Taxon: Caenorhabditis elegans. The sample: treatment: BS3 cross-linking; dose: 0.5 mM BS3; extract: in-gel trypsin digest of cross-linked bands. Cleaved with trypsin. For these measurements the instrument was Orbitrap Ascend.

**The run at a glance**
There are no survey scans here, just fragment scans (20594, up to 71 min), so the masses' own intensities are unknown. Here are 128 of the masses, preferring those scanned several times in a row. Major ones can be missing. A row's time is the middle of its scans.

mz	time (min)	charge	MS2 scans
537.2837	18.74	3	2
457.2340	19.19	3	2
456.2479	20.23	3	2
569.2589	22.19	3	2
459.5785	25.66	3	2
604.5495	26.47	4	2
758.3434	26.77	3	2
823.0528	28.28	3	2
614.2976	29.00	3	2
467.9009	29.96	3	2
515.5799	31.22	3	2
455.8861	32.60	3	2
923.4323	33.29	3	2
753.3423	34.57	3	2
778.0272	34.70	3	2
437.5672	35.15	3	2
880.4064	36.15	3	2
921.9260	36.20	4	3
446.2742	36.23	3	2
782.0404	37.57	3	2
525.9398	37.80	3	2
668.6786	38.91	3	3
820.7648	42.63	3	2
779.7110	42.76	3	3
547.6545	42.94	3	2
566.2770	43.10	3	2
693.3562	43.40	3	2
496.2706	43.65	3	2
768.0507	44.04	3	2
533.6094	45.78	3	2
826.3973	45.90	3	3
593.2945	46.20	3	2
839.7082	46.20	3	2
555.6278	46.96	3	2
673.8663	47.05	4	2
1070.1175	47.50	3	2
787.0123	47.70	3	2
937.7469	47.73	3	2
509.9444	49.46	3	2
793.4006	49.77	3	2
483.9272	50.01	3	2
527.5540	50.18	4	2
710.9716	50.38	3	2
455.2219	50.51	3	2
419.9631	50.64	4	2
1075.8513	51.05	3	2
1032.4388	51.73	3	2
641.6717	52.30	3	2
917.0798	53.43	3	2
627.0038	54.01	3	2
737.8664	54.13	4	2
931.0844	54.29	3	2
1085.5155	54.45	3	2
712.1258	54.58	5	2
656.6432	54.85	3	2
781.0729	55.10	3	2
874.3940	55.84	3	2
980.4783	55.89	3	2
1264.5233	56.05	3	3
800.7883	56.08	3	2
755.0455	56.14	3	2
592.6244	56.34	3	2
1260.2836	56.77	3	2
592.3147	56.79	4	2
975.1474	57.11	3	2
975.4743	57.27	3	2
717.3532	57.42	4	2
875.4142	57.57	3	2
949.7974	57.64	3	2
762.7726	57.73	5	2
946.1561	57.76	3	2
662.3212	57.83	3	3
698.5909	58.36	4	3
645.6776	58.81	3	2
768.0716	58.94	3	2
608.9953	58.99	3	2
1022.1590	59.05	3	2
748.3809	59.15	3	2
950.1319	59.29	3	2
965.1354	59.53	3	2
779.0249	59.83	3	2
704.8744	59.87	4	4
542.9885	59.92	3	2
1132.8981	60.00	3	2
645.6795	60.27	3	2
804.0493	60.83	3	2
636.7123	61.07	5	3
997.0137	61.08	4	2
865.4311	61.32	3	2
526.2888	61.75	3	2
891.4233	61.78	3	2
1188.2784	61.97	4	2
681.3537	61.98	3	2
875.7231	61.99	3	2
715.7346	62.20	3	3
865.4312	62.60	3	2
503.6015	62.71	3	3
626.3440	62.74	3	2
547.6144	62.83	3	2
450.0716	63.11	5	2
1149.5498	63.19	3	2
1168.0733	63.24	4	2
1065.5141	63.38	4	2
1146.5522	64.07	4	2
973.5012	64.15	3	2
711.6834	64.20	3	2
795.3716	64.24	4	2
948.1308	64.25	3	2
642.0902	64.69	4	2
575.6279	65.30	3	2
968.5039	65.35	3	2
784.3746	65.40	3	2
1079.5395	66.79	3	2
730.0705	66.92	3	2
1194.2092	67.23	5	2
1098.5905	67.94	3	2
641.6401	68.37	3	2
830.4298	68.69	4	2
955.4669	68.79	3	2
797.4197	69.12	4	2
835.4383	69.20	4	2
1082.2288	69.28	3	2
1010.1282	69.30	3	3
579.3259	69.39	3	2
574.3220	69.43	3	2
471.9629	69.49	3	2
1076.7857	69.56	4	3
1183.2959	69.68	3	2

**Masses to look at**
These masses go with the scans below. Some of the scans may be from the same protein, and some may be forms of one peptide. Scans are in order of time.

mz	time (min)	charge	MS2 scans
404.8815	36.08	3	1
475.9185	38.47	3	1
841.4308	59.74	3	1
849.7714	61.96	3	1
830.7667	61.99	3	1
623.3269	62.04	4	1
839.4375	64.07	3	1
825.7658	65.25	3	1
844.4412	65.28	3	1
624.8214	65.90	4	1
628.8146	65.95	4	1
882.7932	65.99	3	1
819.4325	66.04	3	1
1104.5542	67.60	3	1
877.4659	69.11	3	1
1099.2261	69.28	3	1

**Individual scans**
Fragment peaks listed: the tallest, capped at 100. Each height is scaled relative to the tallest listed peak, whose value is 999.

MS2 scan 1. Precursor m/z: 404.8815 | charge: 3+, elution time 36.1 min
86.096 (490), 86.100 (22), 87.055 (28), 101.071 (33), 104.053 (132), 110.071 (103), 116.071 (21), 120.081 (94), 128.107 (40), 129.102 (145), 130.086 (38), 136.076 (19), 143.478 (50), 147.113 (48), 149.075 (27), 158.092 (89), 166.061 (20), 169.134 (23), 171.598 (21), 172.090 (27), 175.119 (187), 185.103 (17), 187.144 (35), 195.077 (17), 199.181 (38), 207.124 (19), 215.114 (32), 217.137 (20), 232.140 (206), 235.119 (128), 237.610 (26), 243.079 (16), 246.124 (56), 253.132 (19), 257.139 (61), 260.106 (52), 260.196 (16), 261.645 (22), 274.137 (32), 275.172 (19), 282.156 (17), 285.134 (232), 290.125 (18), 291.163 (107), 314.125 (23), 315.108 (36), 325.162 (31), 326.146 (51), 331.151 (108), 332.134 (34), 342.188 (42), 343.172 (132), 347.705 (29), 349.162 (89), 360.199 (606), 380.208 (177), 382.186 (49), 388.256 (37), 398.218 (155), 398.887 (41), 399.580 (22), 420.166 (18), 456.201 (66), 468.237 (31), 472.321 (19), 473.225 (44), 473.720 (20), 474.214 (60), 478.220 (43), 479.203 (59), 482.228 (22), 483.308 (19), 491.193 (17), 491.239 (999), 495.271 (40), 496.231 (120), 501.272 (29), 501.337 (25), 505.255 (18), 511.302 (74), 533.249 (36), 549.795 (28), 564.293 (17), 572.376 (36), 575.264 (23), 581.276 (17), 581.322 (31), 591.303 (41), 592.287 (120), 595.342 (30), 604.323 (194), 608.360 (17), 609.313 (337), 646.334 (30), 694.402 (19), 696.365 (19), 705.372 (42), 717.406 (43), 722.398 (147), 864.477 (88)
Peak annotations: y4 at 491.239, y3 at 360.199, L/I immonium at 86.096, b5 at 609.313, int HF at 285.134, y2 at 232.140, y5 at 604.323, y1 at 175.119, int HFL at 398.218, b6 at 722.398, y3-NH3 at 343.172, M immonium at 104.053, int PH at 235.119, b5-NH3 at 592.287, b4 at 496.231, b3-H2O at 331.151, H immonium at 110.071, F immonium at 120.081, b3 at 349.162, y1-NH3 at 158.092, y7 at 864.477, int HFLI at 511.302, int HF-CO at 257.139, y4-NH3 at 474.214, b4-NH3 at 479.203, y4++ at 246.124, int MQ at 260.106, int PHF at 382.186, y4-H2O at 473.225, y6 at 717.406, b4-H2O at 478.220, b6-NH3 at 705.372, y3-H2O at 342.188, b5-H2O at 591.303, int PHFL at 495.271, b3-NH3 at 332.134, Q immonium at 101.071, y2-NH3 at 215.114, a5 at 581.322, a4 at 468.237, y8++ at 501.272, a1 at 87.055, y9++ at 549.795, y3-NH3++ at 172.090, y4-NH3++ at 237.610, a6 at 694.402, int PH-CO at 207.124, b2-NH3 at 195.077
Call: NPHFLIMQGR, probability 0.99

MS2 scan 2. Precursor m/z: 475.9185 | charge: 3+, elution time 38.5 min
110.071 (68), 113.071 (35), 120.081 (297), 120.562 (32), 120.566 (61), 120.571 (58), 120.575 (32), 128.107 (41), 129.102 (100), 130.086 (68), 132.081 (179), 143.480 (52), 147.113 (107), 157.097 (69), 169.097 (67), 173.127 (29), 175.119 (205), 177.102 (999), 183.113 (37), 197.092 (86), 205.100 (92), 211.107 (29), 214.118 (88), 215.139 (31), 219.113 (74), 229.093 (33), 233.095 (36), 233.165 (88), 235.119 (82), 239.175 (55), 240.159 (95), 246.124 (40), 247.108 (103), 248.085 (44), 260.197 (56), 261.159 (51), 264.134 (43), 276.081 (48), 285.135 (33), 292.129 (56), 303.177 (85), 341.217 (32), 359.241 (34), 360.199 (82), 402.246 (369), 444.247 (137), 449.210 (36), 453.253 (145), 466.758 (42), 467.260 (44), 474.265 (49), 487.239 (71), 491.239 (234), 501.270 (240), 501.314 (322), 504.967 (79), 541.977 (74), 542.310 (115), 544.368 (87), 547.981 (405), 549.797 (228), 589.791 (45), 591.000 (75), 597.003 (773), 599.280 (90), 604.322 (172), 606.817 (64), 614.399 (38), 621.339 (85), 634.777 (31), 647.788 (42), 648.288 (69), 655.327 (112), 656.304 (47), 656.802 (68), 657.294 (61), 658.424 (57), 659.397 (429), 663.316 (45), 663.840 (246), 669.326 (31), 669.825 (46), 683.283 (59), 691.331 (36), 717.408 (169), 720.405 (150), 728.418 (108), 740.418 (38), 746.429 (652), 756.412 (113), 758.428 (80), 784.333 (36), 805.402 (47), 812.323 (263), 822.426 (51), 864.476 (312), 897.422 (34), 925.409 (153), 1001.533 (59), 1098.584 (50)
Against scan 1, this peptide measures about 213.11 Da heavier. Shared peaks include that scan's y3, y4, y4++, y5, y6, y7, y8++ and y9++. Moved by the same mass: scan 1's b5 to 822.426 (b7 here).
Peak annotations: y7 at 864.476, F immonium at 120.081, y11++ at 663.840, y8++ at 501.270, y4 at 491.239, y9++ at 549.797, y1 at 175.119, y5 at 604.322, y6 at 717.408, y11-NH3++ at 655.327, b2 at 214.118, b2-NH3 at 197.092, y3 at 360.199, H immonium at 110.071, y10++ at 606.817, y8 at 1001.533, b7 at 822.426, y9 at 1098.584, b7-NH3 at 805.402, y4++ at 246.124, b6-H2O at 691.331
Call: VNNPHFLIMQGR, probability 0.99

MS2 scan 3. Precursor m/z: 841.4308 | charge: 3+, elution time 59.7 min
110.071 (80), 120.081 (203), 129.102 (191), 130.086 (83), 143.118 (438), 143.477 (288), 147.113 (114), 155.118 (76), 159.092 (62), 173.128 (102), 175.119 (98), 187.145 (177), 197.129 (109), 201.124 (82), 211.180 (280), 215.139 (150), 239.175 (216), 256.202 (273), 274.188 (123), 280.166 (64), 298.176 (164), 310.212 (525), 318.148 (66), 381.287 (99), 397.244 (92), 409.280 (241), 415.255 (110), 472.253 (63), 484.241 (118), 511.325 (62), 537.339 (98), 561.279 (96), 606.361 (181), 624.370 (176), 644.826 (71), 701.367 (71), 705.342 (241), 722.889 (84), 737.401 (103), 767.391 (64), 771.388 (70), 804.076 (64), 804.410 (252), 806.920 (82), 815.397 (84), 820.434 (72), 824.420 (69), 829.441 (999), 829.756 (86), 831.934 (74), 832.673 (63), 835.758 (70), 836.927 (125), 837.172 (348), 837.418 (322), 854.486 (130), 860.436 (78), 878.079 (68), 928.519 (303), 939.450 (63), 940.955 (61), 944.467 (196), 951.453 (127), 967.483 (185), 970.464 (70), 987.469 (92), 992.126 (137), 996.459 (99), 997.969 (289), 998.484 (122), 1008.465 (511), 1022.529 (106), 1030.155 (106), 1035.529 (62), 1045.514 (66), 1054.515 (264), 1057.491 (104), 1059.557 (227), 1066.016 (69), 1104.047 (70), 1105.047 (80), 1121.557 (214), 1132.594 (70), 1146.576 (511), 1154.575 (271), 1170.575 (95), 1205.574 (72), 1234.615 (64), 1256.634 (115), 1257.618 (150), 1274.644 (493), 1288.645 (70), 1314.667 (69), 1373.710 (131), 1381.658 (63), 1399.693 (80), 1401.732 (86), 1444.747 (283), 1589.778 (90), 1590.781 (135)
Peak annotations: y10 at 1008.465, y18++ at 997.969, y21++ at 1154.575, y19++ at 1054.515, y8 at 804.410, y7 at 705.342, y11 at 1121.557, y10-CH4SO at 944.467, y1-H2O at 129.102, a2 at 187.145, b6-H2O at 624.370, b3-H2O at 298.176, b2 at 215.139, y15 M+1 at 1590.781, y9 at 951.453, int KPEE at 484.241, y1 at 147.113, b4 at 415.255, b2-H2O at 197.129, y11++ at 561.279, b4-H2O at 397.244, y15 at 1589.778, b12 at 1401.732, y1-NH3 at 130.086, b11++ at 644.826, b12++ at 701.367, y20++ at 1104.047, b11 at 1288.645, parent-NH3+++ at 835.758, int LGM[Oxidation] at 318.148, y19-H2O++ at 1045.514, y17++ at 940.955
Call: ITTVLNM[Dioxidation]KPEEILGM[Oxidation]VEEAAGTK, probability 0.90

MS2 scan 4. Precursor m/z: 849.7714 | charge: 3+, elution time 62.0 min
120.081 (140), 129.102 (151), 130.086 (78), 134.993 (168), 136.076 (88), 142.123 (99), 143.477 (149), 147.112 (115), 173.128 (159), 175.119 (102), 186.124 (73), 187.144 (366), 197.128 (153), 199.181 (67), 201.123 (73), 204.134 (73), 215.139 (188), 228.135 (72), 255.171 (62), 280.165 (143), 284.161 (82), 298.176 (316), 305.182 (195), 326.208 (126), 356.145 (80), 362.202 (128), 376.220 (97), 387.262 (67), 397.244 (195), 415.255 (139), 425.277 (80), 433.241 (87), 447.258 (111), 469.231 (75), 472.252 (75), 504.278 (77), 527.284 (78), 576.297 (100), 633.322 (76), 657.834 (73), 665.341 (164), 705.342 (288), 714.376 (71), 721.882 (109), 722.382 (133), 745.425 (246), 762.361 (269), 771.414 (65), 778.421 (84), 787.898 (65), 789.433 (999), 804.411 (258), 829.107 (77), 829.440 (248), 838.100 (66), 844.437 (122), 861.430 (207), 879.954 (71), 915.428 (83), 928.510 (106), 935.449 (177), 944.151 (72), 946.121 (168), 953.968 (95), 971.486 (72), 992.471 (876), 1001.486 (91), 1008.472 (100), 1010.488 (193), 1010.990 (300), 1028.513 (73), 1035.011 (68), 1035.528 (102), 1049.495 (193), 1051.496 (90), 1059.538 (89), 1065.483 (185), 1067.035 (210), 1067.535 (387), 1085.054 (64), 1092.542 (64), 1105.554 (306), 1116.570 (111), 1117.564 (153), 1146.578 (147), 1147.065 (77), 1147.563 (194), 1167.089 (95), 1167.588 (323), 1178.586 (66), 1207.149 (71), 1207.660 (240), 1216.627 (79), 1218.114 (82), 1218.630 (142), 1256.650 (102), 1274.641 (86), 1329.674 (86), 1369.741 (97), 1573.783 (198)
Relative to scan 3, the neutral mass is about 25.02 Da heavier. Recurring here: that scan's b2, b4, y1, y7 and y8. Shifted by that mass, divided by the ion's charge: that scan's y18++ to 1010.488, y19++ to 1067.035, y20++ to 1116.570, y21++ to 1167.089.
Peak annotations: y10 at 992.471, y19++ M+1 at 1067.535, a2 at 187.144, b3-H2O at 298.176, y11 at 1105.554, y18++ M+1 at 1010.990, y7 at 705.342, y8 at 804.411, y19++ at 1067.035, y15 at 1573.783, b4-H2O at 397.244, y3 at 305.182, y18++ at 1010.488, b2 at 215.139, y9 at 935.449, b11++ at 665.341, int TV-CO at 173.128, b2-H2O at 197.128, y1-H2O at 129.102, y12 at 1218.630, b4 at 415.255, b12++ M+1 at 722.382, y1 at 147.112, y20++ at 1116.570, y5 at 447.258, b12++ at 721.882, y6 at 576.297, y4 at 376.220, y21++ at 1167.089, y18-H2O++ at 1001.486, b11 at 1329.674, b13++ at 778.421, int PEE at 356.145, y1-NH3 at 130.086, b9-H2O++ at 527.284, int PEEI at 469.231, int TV at 201.123, int LN at 228.135, y16++ at 879.954, a4 at 387.262, b7-H2O at 771.414
Call: ITTVLNM[Oxidation]K[Carbamidomethyl]PEEILGMVEEAAGTK, probability 0.80

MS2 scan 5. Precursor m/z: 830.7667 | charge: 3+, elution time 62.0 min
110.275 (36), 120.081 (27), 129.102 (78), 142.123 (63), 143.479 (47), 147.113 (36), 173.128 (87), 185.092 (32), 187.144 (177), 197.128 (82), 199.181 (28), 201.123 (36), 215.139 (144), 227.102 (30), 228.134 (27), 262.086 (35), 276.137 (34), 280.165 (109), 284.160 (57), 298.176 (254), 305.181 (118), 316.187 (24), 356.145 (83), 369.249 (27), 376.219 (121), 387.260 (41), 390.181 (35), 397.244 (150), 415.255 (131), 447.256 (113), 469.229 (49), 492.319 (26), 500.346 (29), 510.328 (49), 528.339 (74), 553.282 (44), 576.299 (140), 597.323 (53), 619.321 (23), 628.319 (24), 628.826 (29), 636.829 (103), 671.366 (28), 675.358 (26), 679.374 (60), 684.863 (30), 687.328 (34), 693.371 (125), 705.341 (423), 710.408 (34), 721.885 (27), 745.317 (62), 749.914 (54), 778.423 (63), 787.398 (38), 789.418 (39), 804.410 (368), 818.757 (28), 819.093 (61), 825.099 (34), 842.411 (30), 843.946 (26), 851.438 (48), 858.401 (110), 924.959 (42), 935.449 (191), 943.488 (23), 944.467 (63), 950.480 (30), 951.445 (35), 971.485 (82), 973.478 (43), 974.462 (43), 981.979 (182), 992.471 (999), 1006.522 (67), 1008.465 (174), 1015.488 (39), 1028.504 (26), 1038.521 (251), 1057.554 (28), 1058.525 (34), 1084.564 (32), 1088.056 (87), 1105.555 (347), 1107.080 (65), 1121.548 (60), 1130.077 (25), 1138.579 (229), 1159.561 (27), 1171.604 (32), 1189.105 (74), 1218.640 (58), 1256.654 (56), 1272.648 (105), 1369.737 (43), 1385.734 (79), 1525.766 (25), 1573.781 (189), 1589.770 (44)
Against scan 3, the neutral mass is about 31.99 Da lighter. Recurring here: scan 3's b2, b4, y1, y7 and y8. Shifted by that mass, divided by the ion's charge: that scan's y17++ to 924.959, y18++ to 981.979, y19++ to 1038.521, y20++ to 1088.056, y21++ to 1138.579.
Peak annotations: y10 at 992.471, y7 at 705.341, y8 at 804.410, y11 at 1105.555, b3-H2O at 298.176, y19++ at 1038.521, y21++ at 1138.579, y9 at 935.449, y15 at 1573.781, y18++ at 981.979, a2 at 187.144, b4-H2O at 397.244, b2 at 215.139, y6 at 576.299, b4 at 415.255, b12++ at 693.371, y4 at 376.219, y3 at 305.181, y5 at 447.256, b11 at 1272.648, b11++ at 636.829, int TV-CO at 173.128, y20++ at 1088.056, int PEE at 356.145, b2-H2O at 197.128, b12 at 1385.734, y1-H2O at 129.102, y22++ at 1189.105, b5 at 528.339, y19-CH4SO++ at 1006.522, b14++ at 778.423, y12 at 1218.640, b13++ at 749.914, b5-H2O at 510.328, int PEEI at 469.229, y16++ at 851.438, y11++ at 553.282, y10-H2O at 974.462, y17++ at 924.959, a4 at 387.260, b7 at 789.418, y15++ at 787.398, int TV at 201.123, y1 at 147.113, int NM[Oxidation] at 262.086, int NM[Oxidation]K at 390.181, y7-H2O at 687.328, int M[Oxidation]K at 276.137, int PE at 227.102, b12-NH3++ at 684.863, a5 at 500.346, int LN at 228.134, b15++ at 843.946, b3 at 316.187, b11-NH3++ at 628.319
Call: ITTVLNM[Oxidation]KPEEILGMVEEAAGTK, probability 0.99

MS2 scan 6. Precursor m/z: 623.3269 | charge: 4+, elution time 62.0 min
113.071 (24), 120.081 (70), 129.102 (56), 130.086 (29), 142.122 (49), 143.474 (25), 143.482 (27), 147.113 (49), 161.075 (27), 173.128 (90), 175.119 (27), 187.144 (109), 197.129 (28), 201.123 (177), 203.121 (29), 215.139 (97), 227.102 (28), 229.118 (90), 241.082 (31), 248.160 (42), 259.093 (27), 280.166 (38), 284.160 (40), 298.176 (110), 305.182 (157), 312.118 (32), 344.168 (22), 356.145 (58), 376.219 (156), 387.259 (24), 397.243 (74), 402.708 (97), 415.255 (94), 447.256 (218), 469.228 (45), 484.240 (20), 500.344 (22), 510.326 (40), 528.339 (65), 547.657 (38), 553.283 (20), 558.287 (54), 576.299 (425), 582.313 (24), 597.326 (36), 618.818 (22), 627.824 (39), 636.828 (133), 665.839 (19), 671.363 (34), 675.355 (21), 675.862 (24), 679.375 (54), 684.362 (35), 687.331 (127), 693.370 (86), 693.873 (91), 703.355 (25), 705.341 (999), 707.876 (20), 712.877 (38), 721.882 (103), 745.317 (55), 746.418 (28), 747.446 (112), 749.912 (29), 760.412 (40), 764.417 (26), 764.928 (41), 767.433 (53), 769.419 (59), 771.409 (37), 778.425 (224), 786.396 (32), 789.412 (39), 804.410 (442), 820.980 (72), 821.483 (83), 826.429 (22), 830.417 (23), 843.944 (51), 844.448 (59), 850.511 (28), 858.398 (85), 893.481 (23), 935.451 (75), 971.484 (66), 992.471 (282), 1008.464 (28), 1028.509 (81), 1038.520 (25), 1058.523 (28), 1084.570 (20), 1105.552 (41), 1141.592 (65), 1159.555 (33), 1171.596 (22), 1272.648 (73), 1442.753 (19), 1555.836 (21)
Same neutral mass as scan 5, at another charge and at about the same time. The peaks in common include scan 5's y6, y7, y8, y9, y10, y11, y11++ and y19++.
Peak annotations: y7 at 705.341, y8 at 804.410, y6 at 576.299, y10 at 992.471, b14++ at 778.425, y5 at 447.256, int TV at 201.123, y3 at 305.182, y4 at 376.219, b11++ at 636.828, y7-H2O at 687.331, b3-H2O at 298.176, a2 at 187.144, y8++ at 402.708, b2 at 215.139, b4 at 415.255, b12++ M+1 at 693.873, int TV-CO at 173.128, int VE at 229.118, b12++ at 693.370, y9 at 935.451, b4-H2O at 397.243, b11 at 1272.648, b5 at 528.339, b15++ M+1 at 844.448, b14-H2O++ at 769.419, int PEE at 356.145, y1-H2O at 129.102, y6-H2O at 558.287, b15++ at 843.944, y1 at 147.113, int PEEI at 469.228, y2 at 248.160, y11 at 1105.552, b5-H2O at 510.326, b7 at 789.412, b11-H2O++ at 627.824, b7-H2O at 771.409, b12-H2O++ at 684.362, y8-H2O at 786.396, int EE-H2O at 241.082, y1-NH3 at 130.086, b13++ at 749.912, b2-H2O at 197.129, int PE at 227.102, int EE at 259.093, y19++ at 1038.520, int PEEIL at 582.313, a4 at 387.259, b16++ at 893.481, parent-H2O++++ at 618.818, a5 at 500.344, y7-H2O++ at 344.168, b14 at 1555.836, int KPEE at 484.240, y11++ at 553.283
Call: ITTVLNM[Oxidation]KPEEILGMVEEAAGTK, probability 0.99

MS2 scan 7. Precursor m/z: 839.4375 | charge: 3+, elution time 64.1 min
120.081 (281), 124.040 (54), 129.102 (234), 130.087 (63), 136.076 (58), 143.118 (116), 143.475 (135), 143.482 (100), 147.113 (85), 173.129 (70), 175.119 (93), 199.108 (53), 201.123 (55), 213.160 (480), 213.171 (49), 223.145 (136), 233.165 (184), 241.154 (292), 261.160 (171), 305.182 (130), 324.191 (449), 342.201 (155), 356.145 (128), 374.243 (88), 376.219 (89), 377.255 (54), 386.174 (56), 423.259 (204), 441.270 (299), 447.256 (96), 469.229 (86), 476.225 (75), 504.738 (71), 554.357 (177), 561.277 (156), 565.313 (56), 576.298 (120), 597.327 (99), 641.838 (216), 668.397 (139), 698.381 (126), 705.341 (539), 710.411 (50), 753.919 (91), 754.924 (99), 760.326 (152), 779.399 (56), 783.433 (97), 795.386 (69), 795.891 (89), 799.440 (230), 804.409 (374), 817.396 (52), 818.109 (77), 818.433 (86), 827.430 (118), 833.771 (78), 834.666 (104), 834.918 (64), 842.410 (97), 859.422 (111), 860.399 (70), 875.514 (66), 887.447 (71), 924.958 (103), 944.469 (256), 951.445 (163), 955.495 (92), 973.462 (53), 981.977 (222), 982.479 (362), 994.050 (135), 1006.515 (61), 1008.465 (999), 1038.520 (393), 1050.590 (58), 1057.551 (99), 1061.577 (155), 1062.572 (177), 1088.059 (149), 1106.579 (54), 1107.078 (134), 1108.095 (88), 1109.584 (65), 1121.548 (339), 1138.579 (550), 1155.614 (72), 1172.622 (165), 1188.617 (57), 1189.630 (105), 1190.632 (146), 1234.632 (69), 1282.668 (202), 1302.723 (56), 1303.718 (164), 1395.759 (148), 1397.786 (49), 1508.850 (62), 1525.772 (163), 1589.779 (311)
Relative to scan 6, the neutral mass is about 26.01 Da heavier. Shared peaks include that scan's y1, y3, y4, y5, y6, y7, y8 and y19++. Moved by the same mass: that scan's b2 to 241.154, b4 to 441.270, b5 to 554.357.
Peak annotations: y10 at 1008.465, y21++ at 1138.579, y7 at 705.341, a2 at 213.160, b3-H2O at 324.191, y19++ at 1038.520, y8 at 804.409, y18++ M+1 at 982.479, y11 at 1121.548, y15 at 1589.779, b4 at 441.270, b2 at 241.154, y10-CH4SO at 944.469, y1-H2O at 129.102, b7 at 799.440, y18++ at 981.977, b11++ at 641.838, b4-H2O at 423.259, b11 at 1282.668, b5 at 554.357, y15-CH4SO at 1525.772, y9 at 951.445, y11++ at 561.277, b3 at 342.201, y20++ at 1088.059, b12 at 1395.759, b6 at 668.397, b2-H2O at 223.145, y21-CH4SO++ M+1 at 1107.078, y3 at 305.182, int PEE at 356.145, b12++ at 698.381, y6 at 576.298, y17++ at 924.958, y11-CH4SO at 1057.551, b13++ at 754.924, b14++ at 783.433, y5 at 447.256, y15++ M+1 at 795.891, y4 at 376.219, int PEEI at 469.229, y1 at 147.113, parent-CH4SO+++ at 818.109, y9++ at 476.225, y10++ at 504.738, y9-CH4SO at 887.447, int TV-CO at 173.129, y15++ at 795.386, y12 at 1234.632, y1-NH3 at 130.087, b13 at 1508.850, y19-CH4SO++ at 1006.515, int TV at 201.123, y21-CH4SO++ at 1106.579, y18-NH3++ at 973.462
Call: [Delta:H(2)C(2)]-ITTVLNMKPEEILGM[Oxidation]VEEAAGTK, probability 0.65

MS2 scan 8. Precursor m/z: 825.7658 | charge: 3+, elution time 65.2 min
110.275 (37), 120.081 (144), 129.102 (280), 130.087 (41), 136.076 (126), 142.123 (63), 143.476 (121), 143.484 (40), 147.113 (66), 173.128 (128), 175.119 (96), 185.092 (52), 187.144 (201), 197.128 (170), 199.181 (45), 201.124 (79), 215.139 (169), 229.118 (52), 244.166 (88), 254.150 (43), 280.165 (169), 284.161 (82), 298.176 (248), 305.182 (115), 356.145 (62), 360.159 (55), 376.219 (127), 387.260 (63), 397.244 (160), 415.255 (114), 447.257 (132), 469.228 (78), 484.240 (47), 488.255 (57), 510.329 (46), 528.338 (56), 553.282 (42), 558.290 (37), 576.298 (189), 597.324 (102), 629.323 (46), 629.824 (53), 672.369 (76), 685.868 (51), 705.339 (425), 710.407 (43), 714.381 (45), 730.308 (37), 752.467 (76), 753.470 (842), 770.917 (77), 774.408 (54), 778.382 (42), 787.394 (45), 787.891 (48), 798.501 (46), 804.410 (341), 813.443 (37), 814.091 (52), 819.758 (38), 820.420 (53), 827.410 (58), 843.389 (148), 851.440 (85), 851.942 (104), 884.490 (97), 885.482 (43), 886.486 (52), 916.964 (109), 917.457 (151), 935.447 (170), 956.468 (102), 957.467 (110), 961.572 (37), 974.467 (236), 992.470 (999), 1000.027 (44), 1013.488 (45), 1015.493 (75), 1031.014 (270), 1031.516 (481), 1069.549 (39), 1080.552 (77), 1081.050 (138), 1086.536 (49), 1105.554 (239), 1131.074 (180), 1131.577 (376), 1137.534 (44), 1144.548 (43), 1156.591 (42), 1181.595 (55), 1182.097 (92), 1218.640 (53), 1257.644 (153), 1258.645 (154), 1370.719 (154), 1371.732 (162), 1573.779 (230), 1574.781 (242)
Relative to scan 5, this peptide measures about 15.00 Da lighter. Shared peaks include that scan's y9, y10, y11, y11++, y12, y15, y15++ and y16++. Moved by the same mass, divided by the ion's charge: that scan's b7 to 774.408, b11 to 1257.644, b11++ to 629.323, b12 to 1370.719, b12++ to 685.868.
Peak annotations: y10 at 992.470, y19++ M+1 at 1031.516, y7 at 705.339, y21++ M+1 at 1131.577, y8 at 804.410, y1-H2O at 129.102, y19++ at 1031.014, b3-H2O at 298.176, y15 M+1 at 1574.781, y11 at 1105.554, y18++ at 974.467, y15 at 1573.779, a2 at 187.144, y6 at 576.298, y21++ at 1131.074, b2-H2O at 197.128, y9 at 935.447, b2 at 215.139, b12 M+1 at 1371.732, b4-H2O at 397.244, b11 M+1 at 1258.645, b12 at 1370.719, b11 at 1257.644, y17++ M+1 at 917.457, y20++ M+1 at 1081.050, y5 at 447.257, int TV-CO at 173.128, y4 at 376.219, y3 at 305.182, b4 at 415.255, y17++ at 916.964, y16++ M+1 at 851.942, b8-H2O at 884.490, y22++ M+1 at 1182.097, y16++ at 851.440, int TV at 201.124, int PEEI at 469.228, y20++ at 1080.552, b14++ at 770.917, y1 at 147.113, a4 at 387.260, int PEE at 356.145, int LN[Deamidated]MK at 488.255, b5 at 528.338, y22++ at 1181.595, int LN[Deamidated]M at 360.159, b7 at 774.408, y12 at 1218.640, b11++ M+1 at 629.824, int LN[Deamidated] at 229.118, b12++ at 685.868, y15++ M+1 at 787.891, int KPEE at 484.240, b11++ at 629.323, b5-H2O at 510.329, y15++ at 787.394, b8-NH3 at 885.482, y11++ at 553.282, y15-H2O++ at 778.382, y1-NH3 at 130.087, parent-H2O+++ at 819.758, y6-H2O at 558.290
Call: ITTVLN[Deamidated]MKPEEILGMVEEAAGTK, probability 0.98

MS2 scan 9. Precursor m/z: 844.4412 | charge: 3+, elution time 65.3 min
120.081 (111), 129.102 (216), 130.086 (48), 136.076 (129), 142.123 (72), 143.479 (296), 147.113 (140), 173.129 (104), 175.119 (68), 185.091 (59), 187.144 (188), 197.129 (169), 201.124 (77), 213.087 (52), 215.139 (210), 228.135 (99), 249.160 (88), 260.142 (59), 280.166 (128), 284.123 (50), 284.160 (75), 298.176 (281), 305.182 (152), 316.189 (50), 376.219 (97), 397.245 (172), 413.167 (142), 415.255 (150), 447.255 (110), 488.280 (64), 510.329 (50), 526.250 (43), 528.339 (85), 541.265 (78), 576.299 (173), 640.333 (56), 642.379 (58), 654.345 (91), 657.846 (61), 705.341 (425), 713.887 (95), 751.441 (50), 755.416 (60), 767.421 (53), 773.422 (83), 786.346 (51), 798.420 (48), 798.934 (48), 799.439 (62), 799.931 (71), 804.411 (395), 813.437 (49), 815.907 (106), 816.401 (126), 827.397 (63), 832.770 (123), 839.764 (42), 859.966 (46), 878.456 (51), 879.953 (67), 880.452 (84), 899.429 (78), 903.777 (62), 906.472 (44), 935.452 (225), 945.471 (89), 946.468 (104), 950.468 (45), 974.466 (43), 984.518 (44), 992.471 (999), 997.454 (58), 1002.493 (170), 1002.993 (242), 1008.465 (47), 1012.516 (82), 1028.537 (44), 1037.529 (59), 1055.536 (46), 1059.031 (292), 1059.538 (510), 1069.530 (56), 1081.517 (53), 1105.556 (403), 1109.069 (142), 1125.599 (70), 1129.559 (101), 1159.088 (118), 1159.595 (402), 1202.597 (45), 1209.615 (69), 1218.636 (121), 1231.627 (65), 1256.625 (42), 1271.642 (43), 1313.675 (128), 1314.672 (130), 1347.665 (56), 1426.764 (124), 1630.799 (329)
Peak annotations: y10 at 992.471, y19++ M+1 at 1059.538, y7 at 705.341, y11 at 1105.556, y8 at 804.411, y15 at 1630.799, y19++ at 1059.031, b3-H2O at 298.176, y18++ M+1 at 1002.993, y9 at 935.452, y1-H2O at 129.102, b2 at 215.139, a2 at 187.144, y6 at 576.299, b4-H2O at 397.245, y18++ at 1002.493, b2-H2O at 197.129, y3 at 305.182, b4 at 415.255, int PE[Carbamidomethyl]E at 413.167, y1 at 147.113, b11 M+1 at 1314.672, b11 at 1313.675, b12 at 1426.764, y12 at 1218.636, y21++ at 1159.088, y5 at 447.255, y15++ at 815.907, int TV-CO at 173.129, int LN at 228.135, y4 at 376.219, b12++ at 713.887, y17++ at 945.471, b5 at 528.339, y16++ M+1 at 880.452, b7 at 773.422, int KPE[Carbamidomethyl]E at 541.265, int TV at 201.124, y22++ at 1209.615, y16++ at 879.953, b14++ M+1 at 799.439, b7-H2O at 755.416, int MK at 260.142, b6 at 642.379, b5-H2O at 510.329, int PE[Carbamidomethyl] at 284.123, b3 at 316.189, b14++ at 798.934, y1-NH3 at 130.086, int PE[Carbamidomethyl]EI at 526.250, y10-H2O at 974.466
Call: ITTVLNMKPE[Carbamidomethyl]EILGMVEEAAGTK, probability 0.45; ITTVLNMKPEE[Carbamidomethyl]ILGMVEEAAGTK, probability 0.25

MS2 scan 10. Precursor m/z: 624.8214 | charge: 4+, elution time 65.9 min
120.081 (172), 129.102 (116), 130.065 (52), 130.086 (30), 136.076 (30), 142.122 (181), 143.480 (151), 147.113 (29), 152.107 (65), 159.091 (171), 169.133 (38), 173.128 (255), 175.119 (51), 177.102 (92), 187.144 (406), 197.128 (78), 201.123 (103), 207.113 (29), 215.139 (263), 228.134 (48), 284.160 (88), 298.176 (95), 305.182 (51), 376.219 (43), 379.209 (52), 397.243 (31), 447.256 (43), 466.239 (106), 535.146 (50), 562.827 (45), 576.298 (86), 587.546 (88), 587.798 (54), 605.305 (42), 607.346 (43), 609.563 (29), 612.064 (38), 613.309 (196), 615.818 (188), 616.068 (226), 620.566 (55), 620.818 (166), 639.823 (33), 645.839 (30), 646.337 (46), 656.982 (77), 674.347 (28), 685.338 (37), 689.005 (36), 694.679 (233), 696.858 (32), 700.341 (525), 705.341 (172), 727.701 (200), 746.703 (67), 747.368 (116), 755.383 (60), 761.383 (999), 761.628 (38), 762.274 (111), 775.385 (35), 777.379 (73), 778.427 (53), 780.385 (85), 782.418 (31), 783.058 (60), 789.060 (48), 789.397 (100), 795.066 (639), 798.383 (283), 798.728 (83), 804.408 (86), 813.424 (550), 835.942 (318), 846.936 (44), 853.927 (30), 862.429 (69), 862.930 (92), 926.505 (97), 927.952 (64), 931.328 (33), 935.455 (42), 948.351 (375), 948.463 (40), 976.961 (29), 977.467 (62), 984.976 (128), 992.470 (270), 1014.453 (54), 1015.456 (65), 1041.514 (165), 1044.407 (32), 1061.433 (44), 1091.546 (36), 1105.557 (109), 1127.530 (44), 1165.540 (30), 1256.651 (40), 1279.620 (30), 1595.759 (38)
Compared with scan 6, the neutral mass is about 5.98 Da heavier. Shared peaks include that scan's y4, y5, y6, y7, y8, y9, y10 and y11. Moved by the same mass, divided by the ion's charge: scan 6's b11++ to 639.823, b15++ to 846.936, y19++ to 1041.514.
Peak annotations: y21+++ at 761.383, y22+++ at 795.066, a2 at 187.144, y15++ at 798.383, y10 at 992.470, b2 at 215.139, int TV-CO at 173.128, y19+++ at 694.679, y20+++ at 727.701, y7 at 705.341, y19++ at 1041.514, y18++ at 984.976, y1-H2O at 129.102, y11 at 1105.557, int TV at 201.123, b3-H2O at 298.176, y16++ M+1 at 862.930, y6 at 576.298, y8 at 804.408, b2-H2O at 197.128, y18+++ at 656.982, y16++ at 862.429, y17++ at 927.952, parent-NH3++++ at 620.566, y3 at 305.182, int LN at 228.134, b15++ at 846.936, y4 at 376.219, y5 at 447.256, y9 at 935.455, y15 at 1595.759, y13++ at 685.338, b11++ at 639.823, b4-H2O at 397.243, y1-NH3 at 130.086, y1 at 147.113
Call: ITTVLNMKPEEILGMVEEAAGTK with a sodium ion in place of a proton (+21.982 Da) (unlocalised), probability 0.90

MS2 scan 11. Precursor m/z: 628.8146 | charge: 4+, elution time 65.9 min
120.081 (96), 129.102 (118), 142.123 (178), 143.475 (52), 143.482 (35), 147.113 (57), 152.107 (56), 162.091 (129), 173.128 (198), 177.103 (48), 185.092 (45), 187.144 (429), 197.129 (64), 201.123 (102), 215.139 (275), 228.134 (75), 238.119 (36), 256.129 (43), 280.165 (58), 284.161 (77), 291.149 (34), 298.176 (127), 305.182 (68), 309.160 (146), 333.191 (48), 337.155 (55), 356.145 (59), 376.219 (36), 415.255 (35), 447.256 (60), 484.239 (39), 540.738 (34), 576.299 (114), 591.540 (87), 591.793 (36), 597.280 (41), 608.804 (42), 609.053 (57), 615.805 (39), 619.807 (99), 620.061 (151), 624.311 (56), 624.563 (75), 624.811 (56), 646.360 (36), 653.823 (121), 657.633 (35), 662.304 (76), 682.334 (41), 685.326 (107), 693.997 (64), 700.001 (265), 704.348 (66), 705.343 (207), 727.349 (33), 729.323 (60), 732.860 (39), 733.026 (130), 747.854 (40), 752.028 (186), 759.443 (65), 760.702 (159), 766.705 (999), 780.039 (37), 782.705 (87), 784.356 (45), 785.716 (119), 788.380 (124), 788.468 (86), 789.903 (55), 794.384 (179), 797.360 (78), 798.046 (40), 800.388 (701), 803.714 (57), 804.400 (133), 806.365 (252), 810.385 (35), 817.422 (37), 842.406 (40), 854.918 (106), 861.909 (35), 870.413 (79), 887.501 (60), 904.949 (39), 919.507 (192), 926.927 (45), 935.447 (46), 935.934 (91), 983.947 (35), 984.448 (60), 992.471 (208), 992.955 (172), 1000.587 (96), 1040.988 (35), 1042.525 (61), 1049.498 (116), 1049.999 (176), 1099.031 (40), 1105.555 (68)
Relative to scan 10, this peptide measures about 15.97 Da heavier. The peaks in common include scan 10's y3, y4, y5, y6, y7, y9, y10 and y11. Moved by the same mass, divided by the ion's charge: that scan's b15++ to 854.918, y15++ to 806.365, y16++ to 870.413, y17++ to 935.934, y18++ to 992.955.
Peak annotations: y21+++ at 766.705, y22+++ at 800.388, a2 at 187.144, b2 at 215.139, y19+++ at 700.001, y15++ at 806.365, y10 at 992.471, y7 at 705.343, int TV-CO at 173.128, y19++ M+1 at 1049.999, y18++ at 992.955, y20+++ at 733.026, b3-H2O at 298.176, y1-H2O at 129.102, y19++ at 1049.498, y6 at 576.299, b15++ at 854.918, int TV at 201.123, y17++ at 935.934, y16++ at 870.413, y15-H2O++ at 797.360, y18+++ at 662.304, parent-NH3++++ at 624.563, int LN at 228.134, y11 at 1105.555, y3 at 305.182, b12++ at 704.348, b2-H2O at 197.129, y18-NH3++ at 984.448, y5 at 447.256, y1 at 147.113, parent-NH3++++ M+1 at 624.811, parent-H2O++++ at 624.311, y9 at 935.447, y17-H2O++ at 926.927, y20++ at 1099.031, y4 at 376.219, y18-H2O++ at 983.947, y19-NH3++ at 1040.988, b4 at 415.255
Call: ITTVLNMKPEEILGMVEEAAGTK + a calcium ion in place of two protons (+37.947 Da) (site open), probability 0.90

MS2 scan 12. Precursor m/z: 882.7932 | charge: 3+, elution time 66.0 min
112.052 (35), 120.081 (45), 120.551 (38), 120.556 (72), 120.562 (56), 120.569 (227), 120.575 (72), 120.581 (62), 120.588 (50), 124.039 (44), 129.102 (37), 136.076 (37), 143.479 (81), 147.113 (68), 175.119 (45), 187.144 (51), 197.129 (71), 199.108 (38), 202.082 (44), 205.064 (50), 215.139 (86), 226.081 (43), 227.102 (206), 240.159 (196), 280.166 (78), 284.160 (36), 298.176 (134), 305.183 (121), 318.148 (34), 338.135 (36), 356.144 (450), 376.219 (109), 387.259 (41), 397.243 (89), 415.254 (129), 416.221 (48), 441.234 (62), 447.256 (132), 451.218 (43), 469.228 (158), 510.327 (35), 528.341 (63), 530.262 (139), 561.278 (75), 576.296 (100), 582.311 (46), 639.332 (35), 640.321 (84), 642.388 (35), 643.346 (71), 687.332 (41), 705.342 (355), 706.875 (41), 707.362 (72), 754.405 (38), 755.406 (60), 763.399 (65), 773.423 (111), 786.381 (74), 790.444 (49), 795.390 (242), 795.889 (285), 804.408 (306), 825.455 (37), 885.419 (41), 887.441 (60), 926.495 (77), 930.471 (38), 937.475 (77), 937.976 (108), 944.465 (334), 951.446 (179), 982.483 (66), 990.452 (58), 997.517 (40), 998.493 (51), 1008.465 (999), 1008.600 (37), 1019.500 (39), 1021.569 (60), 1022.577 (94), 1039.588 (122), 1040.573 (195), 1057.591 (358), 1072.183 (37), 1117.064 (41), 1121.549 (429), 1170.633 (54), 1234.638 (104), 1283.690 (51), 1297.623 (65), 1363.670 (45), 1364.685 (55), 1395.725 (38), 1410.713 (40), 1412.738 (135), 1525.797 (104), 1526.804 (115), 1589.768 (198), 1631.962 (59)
Against scan 6, the neutral mass is about 156.08 Da heavier. Recurring here: scan 6's y1, y3, y4, y5, y6, y7 and y8.
Peak annotations: y10 at 1008.465, int PEE at 356.144, y11 at 1121.549, y7 at 705.342, y10-CH4SO at 944.465, y8 at 804.408, y15++ M+1 at 795.889, y15++ at 795.390, int PE at 227.102, y15 at 1589.768, y9 at 951.446, int PEEI at 469.228, b12 at 1412.738, y5 at 447.256, int ITTV at 415.254, y3 at 305.183, y4 at 376.219, y12 at 1234.638, y6 at 576.296, int IT at 215.139, y11++ at 561.278, y15-H2O++ at 786.381, int IT-H2O at 197.129, y1 at 147.113, y9-CH4SO at 887.441, y10-H2O at 990.452, y13 M+1 at 1364.685, y12-CH4SO at 1170.633, int IT-CO at 187.144, int GM[Oxidation] at 205.064, int PEEIL at 582.311, y13 at 1363.670, b12++ at 706.875, y7-H2O at 687.332, int PE-CO at 199.108, b12-NH3 at 1395.725, y1-H2O at 129.102, int PEE-H2O at 338.135, int PEEILG at 639.332, int LGM[Oxidation] at 318.148
Call: RITTVLNMKPEEILGM[Oxidation]VEEAAGTK, probability 0.90

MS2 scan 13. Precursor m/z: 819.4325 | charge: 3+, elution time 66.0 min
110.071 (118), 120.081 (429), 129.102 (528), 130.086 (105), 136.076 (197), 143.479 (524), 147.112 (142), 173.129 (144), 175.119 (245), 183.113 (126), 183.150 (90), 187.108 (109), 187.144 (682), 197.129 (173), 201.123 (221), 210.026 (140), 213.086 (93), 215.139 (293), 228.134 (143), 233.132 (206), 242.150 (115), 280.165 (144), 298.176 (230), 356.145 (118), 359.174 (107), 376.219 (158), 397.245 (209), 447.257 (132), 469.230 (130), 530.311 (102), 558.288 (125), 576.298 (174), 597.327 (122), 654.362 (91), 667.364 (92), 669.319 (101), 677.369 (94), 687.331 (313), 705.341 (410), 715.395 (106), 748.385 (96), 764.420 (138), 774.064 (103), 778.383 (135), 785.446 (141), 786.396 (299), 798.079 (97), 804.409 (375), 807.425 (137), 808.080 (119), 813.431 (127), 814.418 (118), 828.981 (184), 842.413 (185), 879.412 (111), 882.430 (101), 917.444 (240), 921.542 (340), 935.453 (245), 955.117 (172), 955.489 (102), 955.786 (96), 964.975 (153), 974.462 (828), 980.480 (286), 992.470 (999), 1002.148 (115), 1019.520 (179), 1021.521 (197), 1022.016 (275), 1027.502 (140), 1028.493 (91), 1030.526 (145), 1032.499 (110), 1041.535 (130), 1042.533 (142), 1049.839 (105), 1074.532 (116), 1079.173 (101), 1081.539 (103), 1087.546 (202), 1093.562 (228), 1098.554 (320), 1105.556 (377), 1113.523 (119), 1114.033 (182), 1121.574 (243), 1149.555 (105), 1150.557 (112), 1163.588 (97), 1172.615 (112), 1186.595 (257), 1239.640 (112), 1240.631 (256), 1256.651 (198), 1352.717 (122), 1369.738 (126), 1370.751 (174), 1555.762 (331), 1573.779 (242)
Peak annotations: -
Call: no reliable match

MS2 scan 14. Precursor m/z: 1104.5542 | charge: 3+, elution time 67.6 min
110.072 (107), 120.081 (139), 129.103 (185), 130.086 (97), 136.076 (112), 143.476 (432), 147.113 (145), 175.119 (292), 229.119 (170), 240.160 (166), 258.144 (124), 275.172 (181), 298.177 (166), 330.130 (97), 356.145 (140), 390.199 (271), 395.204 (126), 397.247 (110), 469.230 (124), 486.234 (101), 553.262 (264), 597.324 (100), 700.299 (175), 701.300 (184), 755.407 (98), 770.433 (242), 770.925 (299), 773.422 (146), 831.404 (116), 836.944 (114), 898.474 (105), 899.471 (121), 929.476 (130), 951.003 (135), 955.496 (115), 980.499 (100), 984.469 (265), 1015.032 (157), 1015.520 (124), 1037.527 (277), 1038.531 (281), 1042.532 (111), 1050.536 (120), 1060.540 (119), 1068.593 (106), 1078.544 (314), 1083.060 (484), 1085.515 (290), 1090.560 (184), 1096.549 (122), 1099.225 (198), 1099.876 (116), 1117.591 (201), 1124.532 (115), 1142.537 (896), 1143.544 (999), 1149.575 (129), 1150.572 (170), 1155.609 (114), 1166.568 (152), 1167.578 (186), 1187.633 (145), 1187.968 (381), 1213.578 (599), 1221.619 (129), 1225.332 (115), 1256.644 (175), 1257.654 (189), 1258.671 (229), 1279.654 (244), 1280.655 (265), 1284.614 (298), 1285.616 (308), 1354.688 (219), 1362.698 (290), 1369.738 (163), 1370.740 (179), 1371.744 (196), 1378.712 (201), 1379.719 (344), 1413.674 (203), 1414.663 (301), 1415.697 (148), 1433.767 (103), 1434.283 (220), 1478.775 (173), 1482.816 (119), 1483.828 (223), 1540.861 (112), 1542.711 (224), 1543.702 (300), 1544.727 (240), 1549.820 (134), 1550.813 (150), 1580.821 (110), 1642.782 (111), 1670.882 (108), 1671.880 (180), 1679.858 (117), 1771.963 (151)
Peak annotations: y9 M+1 at 1143.544, y9 at 1142.537, y10 at 1213.578, y9-CH4SO at 1078.544, y11 M+1 at 1285.616, y13 M+1 at 1543.702, y11 at 1284.614, y8 at 1085.515, y7 at 984.469, b14++ at 770.433, y13 at 1542.711, y12 at 1413.674, b12 M+2 at 1371.744, b11 M+1 at 1257.654, y1-H2O at 129.103, b15 M+1 at 1671.880, b12 M+1 at 1370.740, b11 at 1256.644, b3-H2O at 298.177, b12 at 1369.738, b7 at 773.422, y1 at 147.113, int PEE at 356.145, int PEEI at 469.230, b13 at 1482.816, y9-H2O at 1124.532, b22-H2O++ at 1155.609, Y immonium at 136.076, b4-H2O at 397.247, b15 at 1670.882, int MKPE at 486.234, b7-H2O at 755.407, int EEA at 330.130, y1-NH3 at 130.086
Call: ITTVLNMKPEEILGMVEEAAGTK[Formyl]M[Oxidation]YDQKK, probability 0.50; ITTVLNMKPEEILGMVEEAAGTKM[Oxidation]YDQK[Formyl]K, probability 0.20; ITTVLNMKPEEILGMVEEAAGT[Formyl]KM[Oxidation]YDQKK, probability 0.10

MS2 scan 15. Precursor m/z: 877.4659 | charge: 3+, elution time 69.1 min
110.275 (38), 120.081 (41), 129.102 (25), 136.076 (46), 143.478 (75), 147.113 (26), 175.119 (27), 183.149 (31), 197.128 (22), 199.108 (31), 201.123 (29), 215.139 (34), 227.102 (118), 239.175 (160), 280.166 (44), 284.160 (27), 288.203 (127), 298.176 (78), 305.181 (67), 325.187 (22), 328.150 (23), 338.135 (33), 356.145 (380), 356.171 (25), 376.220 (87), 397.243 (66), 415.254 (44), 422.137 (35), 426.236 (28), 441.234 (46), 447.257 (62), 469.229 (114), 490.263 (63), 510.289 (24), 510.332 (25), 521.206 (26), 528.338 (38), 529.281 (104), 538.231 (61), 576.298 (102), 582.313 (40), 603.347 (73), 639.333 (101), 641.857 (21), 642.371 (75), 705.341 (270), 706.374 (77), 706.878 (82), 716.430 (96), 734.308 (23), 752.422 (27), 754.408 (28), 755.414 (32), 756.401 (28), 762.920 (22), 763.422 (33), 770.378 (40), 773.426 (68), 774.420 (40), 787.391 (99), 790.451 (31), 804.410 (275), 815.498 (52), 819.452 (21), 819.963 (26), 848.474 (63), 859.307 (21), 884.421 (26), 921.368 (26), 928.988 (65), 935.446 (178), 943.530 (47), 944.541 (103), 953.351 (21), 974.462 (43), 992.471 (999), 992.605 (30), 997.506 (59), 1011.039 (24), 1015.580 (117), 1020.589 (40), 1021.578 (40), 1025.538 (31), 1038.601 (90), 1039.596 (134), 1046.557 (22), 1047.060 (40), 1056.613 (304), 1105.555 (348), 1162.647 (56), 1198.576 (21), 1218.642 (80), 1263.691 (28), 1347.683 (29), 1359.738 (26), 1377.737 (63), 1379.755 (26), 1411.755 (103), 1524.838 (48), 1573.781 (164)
Relative to scan 12, the neutral mass is about 15.98 Da lighter. Recurring here: that scan's b12++, y1, y3, y4, y5, y6, y7 and y8. Moved by the same mass: scan 12's y9 to 935.446, y10 to 992.471, y11 to 1105.555, y12 to 1218.642, y13 to 1347.683.
Peak annotations: y10 at 992.471, int PEE at 356.145, y11 at 1105.555, y8 at 804.410, y7 at 705.341, y9 at 935.446, y15 at 1573.781, b9-H2O at 1039.596, int PE at 227.102, int PEEI at 469.229, y6 at 576.298, int PEEILG at 639.333, y15++ at 787.391, y4 at 376.220, b12++ at 706.878, y12 at 1218.642, y3 at 305.181, b15++ at 848.474, y5 at 447.257, int ITTV at 415.254, y10-H2O at 974.462, int PEEIL at 582.313, int IT at 215.139, b13++ at 763.422, int PEE-H2O at 338.135, int PE-CO at 199.108, int TV at 201.123, y13 at 1347.683, y1 at 147.113, b14++ at 819.963, y1-H2O at 129.102, int IT-H2O at 197.128
Call: RITTVLNMKPEEILGMVEEAAGTK, probability 0.99

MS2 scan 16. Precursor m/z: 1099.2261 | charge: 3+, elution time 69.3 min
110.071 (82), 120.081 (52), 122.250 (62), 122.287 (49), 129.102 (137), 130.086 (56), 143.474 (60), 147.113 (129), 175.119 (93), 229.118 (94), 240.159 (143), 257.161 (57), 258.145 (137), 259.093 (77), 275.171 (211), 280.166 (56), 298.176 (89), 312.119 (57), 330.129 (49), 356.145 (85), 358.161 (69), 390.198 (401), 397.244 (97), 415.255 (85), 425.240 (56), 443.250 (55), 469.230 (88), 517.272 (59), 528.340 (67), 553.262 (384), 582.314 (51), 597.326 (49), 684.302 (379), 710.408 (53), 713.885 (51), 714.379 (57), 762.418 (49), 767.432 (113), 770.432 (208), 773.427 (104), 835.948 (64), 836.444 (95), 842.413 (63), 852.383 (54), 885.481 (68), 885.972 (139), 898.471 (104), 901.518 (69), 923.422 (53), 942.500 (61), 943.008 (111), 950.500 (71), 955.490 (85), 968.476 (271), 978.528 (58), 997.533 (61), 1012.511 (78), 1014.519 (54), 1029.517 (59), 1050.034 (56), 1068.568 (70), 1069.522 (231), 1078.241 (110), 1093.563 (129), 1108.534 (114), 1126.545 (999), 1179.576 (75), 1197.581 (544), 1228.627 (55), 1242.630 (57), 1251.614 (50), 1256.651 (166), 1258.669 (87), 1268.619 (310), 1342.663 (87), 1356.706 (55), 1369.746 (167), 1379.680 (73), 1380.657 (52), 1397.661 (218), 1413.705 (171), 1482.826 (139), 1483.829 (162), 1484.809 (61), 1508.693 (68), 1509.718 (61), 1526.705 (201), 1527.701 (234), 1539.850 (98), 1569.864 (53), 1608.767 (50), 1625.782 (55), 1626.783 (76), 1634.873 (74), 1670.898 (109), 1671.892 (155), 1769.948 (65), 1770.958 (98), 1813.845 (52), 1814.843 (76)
Relative to scan 6, this peptide measures about 805.38 Da heavier. Recurring here: scan 6's b4, b5 and y1.
Peak annotations: y9 at 1126.545, y10 at 1197.581, y11 at 1268.619, y7 at 968.476, y13 M+1 at 1527.701, y8 at 1069.522, y12 at 1397.661, b14++ at 770.432, y13 at 1526.705, b12 at 1369.746, b11 at 1256.651, b13 M+1 at 1483.829, b15 M+1 at 1671.892, b13 at 1482.826, y1-H2O at 129.102, int TK[Formyl] at 258.145, parent-NH3+++ at 1093.563, y1 at 147.113, y9-H2O at 1108.534, b15 at 1670.898, b7 at 773.427, b16 M+1 at 1770.958, b14 at 1539.850, b4-H2O at 397.244, b15++ M+1 at 836.444, int VE at 229.118, b3-H2O at 298.176, int PEEI at 469.230, b4 at 415.255, int PEE at 356.145, int EE at 259.093, y14 M+1 at 1626.783, y16 M+1 at 1814.843, y10-H2O at 1179.576, y12-H2O at 1379.680, int VEE at 358.161, b8 at 901.518, b16++ at 885.481, y13-H2O at 1508.693, b5 at 528.340, b16 at 1769.948, b15++ at 835.948, y13-NH3 at 1509.718, int EEA-H2O at 312.119, int QK at 257.161, b23++ at 1242.630, b19++ at 1050.034, y1-NH3 at 130.086, y14 at 1625.782, b18++ at 1014.519, y16 at 1813.845, y12-NH3 at 1380.657, int PEEIL at 582.314, y11-NH3 at 1251.614, y14-NH3 at 1608.767, int EEA at 330.129
Call: ITTVLNMKPEEILGMVEEAAGTK[Formyl]MYDQKK, probability 0.55; ITTVLNMKPEEILGMVEEAAGTKMYDQK[Formyl]K, probability 0.20; ITTVLNMKPEEILGMVEEAAGT[Formyl]KMYDQKK, probability 0.05

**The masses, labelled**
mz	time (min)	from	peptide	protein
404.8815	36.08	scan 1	NPHFLIMQGR	mix-1
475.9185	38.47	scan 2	VNNPHFLIMQGR	mix-1
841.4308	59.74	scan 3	ITTVLNM[Dioxidation]KPEEILGM[Oxidation]VEEAAGTK	mix-1
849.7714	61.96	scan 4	ITTVLNM[Oxidation]K[Carbamidomethyl]PEEILGMVEEAAGTK (uncertain)	mix-1, if the peptide is right
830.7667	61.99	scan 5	ITTVLNM[Oxidation]KPEEILGMVEEAAGTK	mix-1
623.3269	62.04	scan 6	ITTVLNM[Oxidation]KPEEILGMVEEAAGTK	mix-1
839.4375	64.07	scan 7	[Delta:H(2)C(2)]-ITTVLNMKPEEILGM[Oxidation]VEEAAGTK (uncertain)	mix-1, if the peptide is right
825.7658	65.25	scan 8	ITTVLN[Deamidated]MKPEEILGMVEEAAGTK	mix-1
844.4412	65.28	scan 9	ITTVLNMKPE[Carbamidomethyl]EILGMVEEAAGTK (only a guess)	mix-1, if the peptide is right
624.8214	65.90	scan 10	ITTVLNMKPEEILGMVEEAAGTK + a sodium ion in place of a proton (+21.982 Da) (site open)	mix-1
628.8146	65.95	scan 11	ITTVLNMKPEEILGMVEEAAGTK, carrying a calcium ion in place of two protons (+37.947 Da) at an undetermined site	mix-1
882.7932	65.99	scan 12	RITTVLNMKPEEILGM[Oxidation]VEEAAGTK	mix-1
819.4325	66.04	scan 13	not assigned	-
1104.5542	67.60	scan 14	ITTVLNMKPEEILGMVEEAAGTK[Formyl]M[Oxidation]YDQKK (site uncertain)	mix-1
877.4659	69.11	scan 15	RITTVLNMKPEEILGMVEEAAGTK	mix-1
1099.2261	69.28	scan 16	ITTVLNMKPEEILGMVEEAAGTK[Formyl]MYDQKK (uncertain)	mix-1, if the peptide is right

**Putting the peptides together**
- Scans 1, 2, 3, 5, 6, 8, 10, 11, 12, 14 and 15: 5 peptides of Mitotic chromosome and X-chromosome-associated protein mix-1 (mix-1, Q09591). These scans cover residues 139-179 of its 1244 residues. Scans 4, 7, 9 and 16 may belong here too.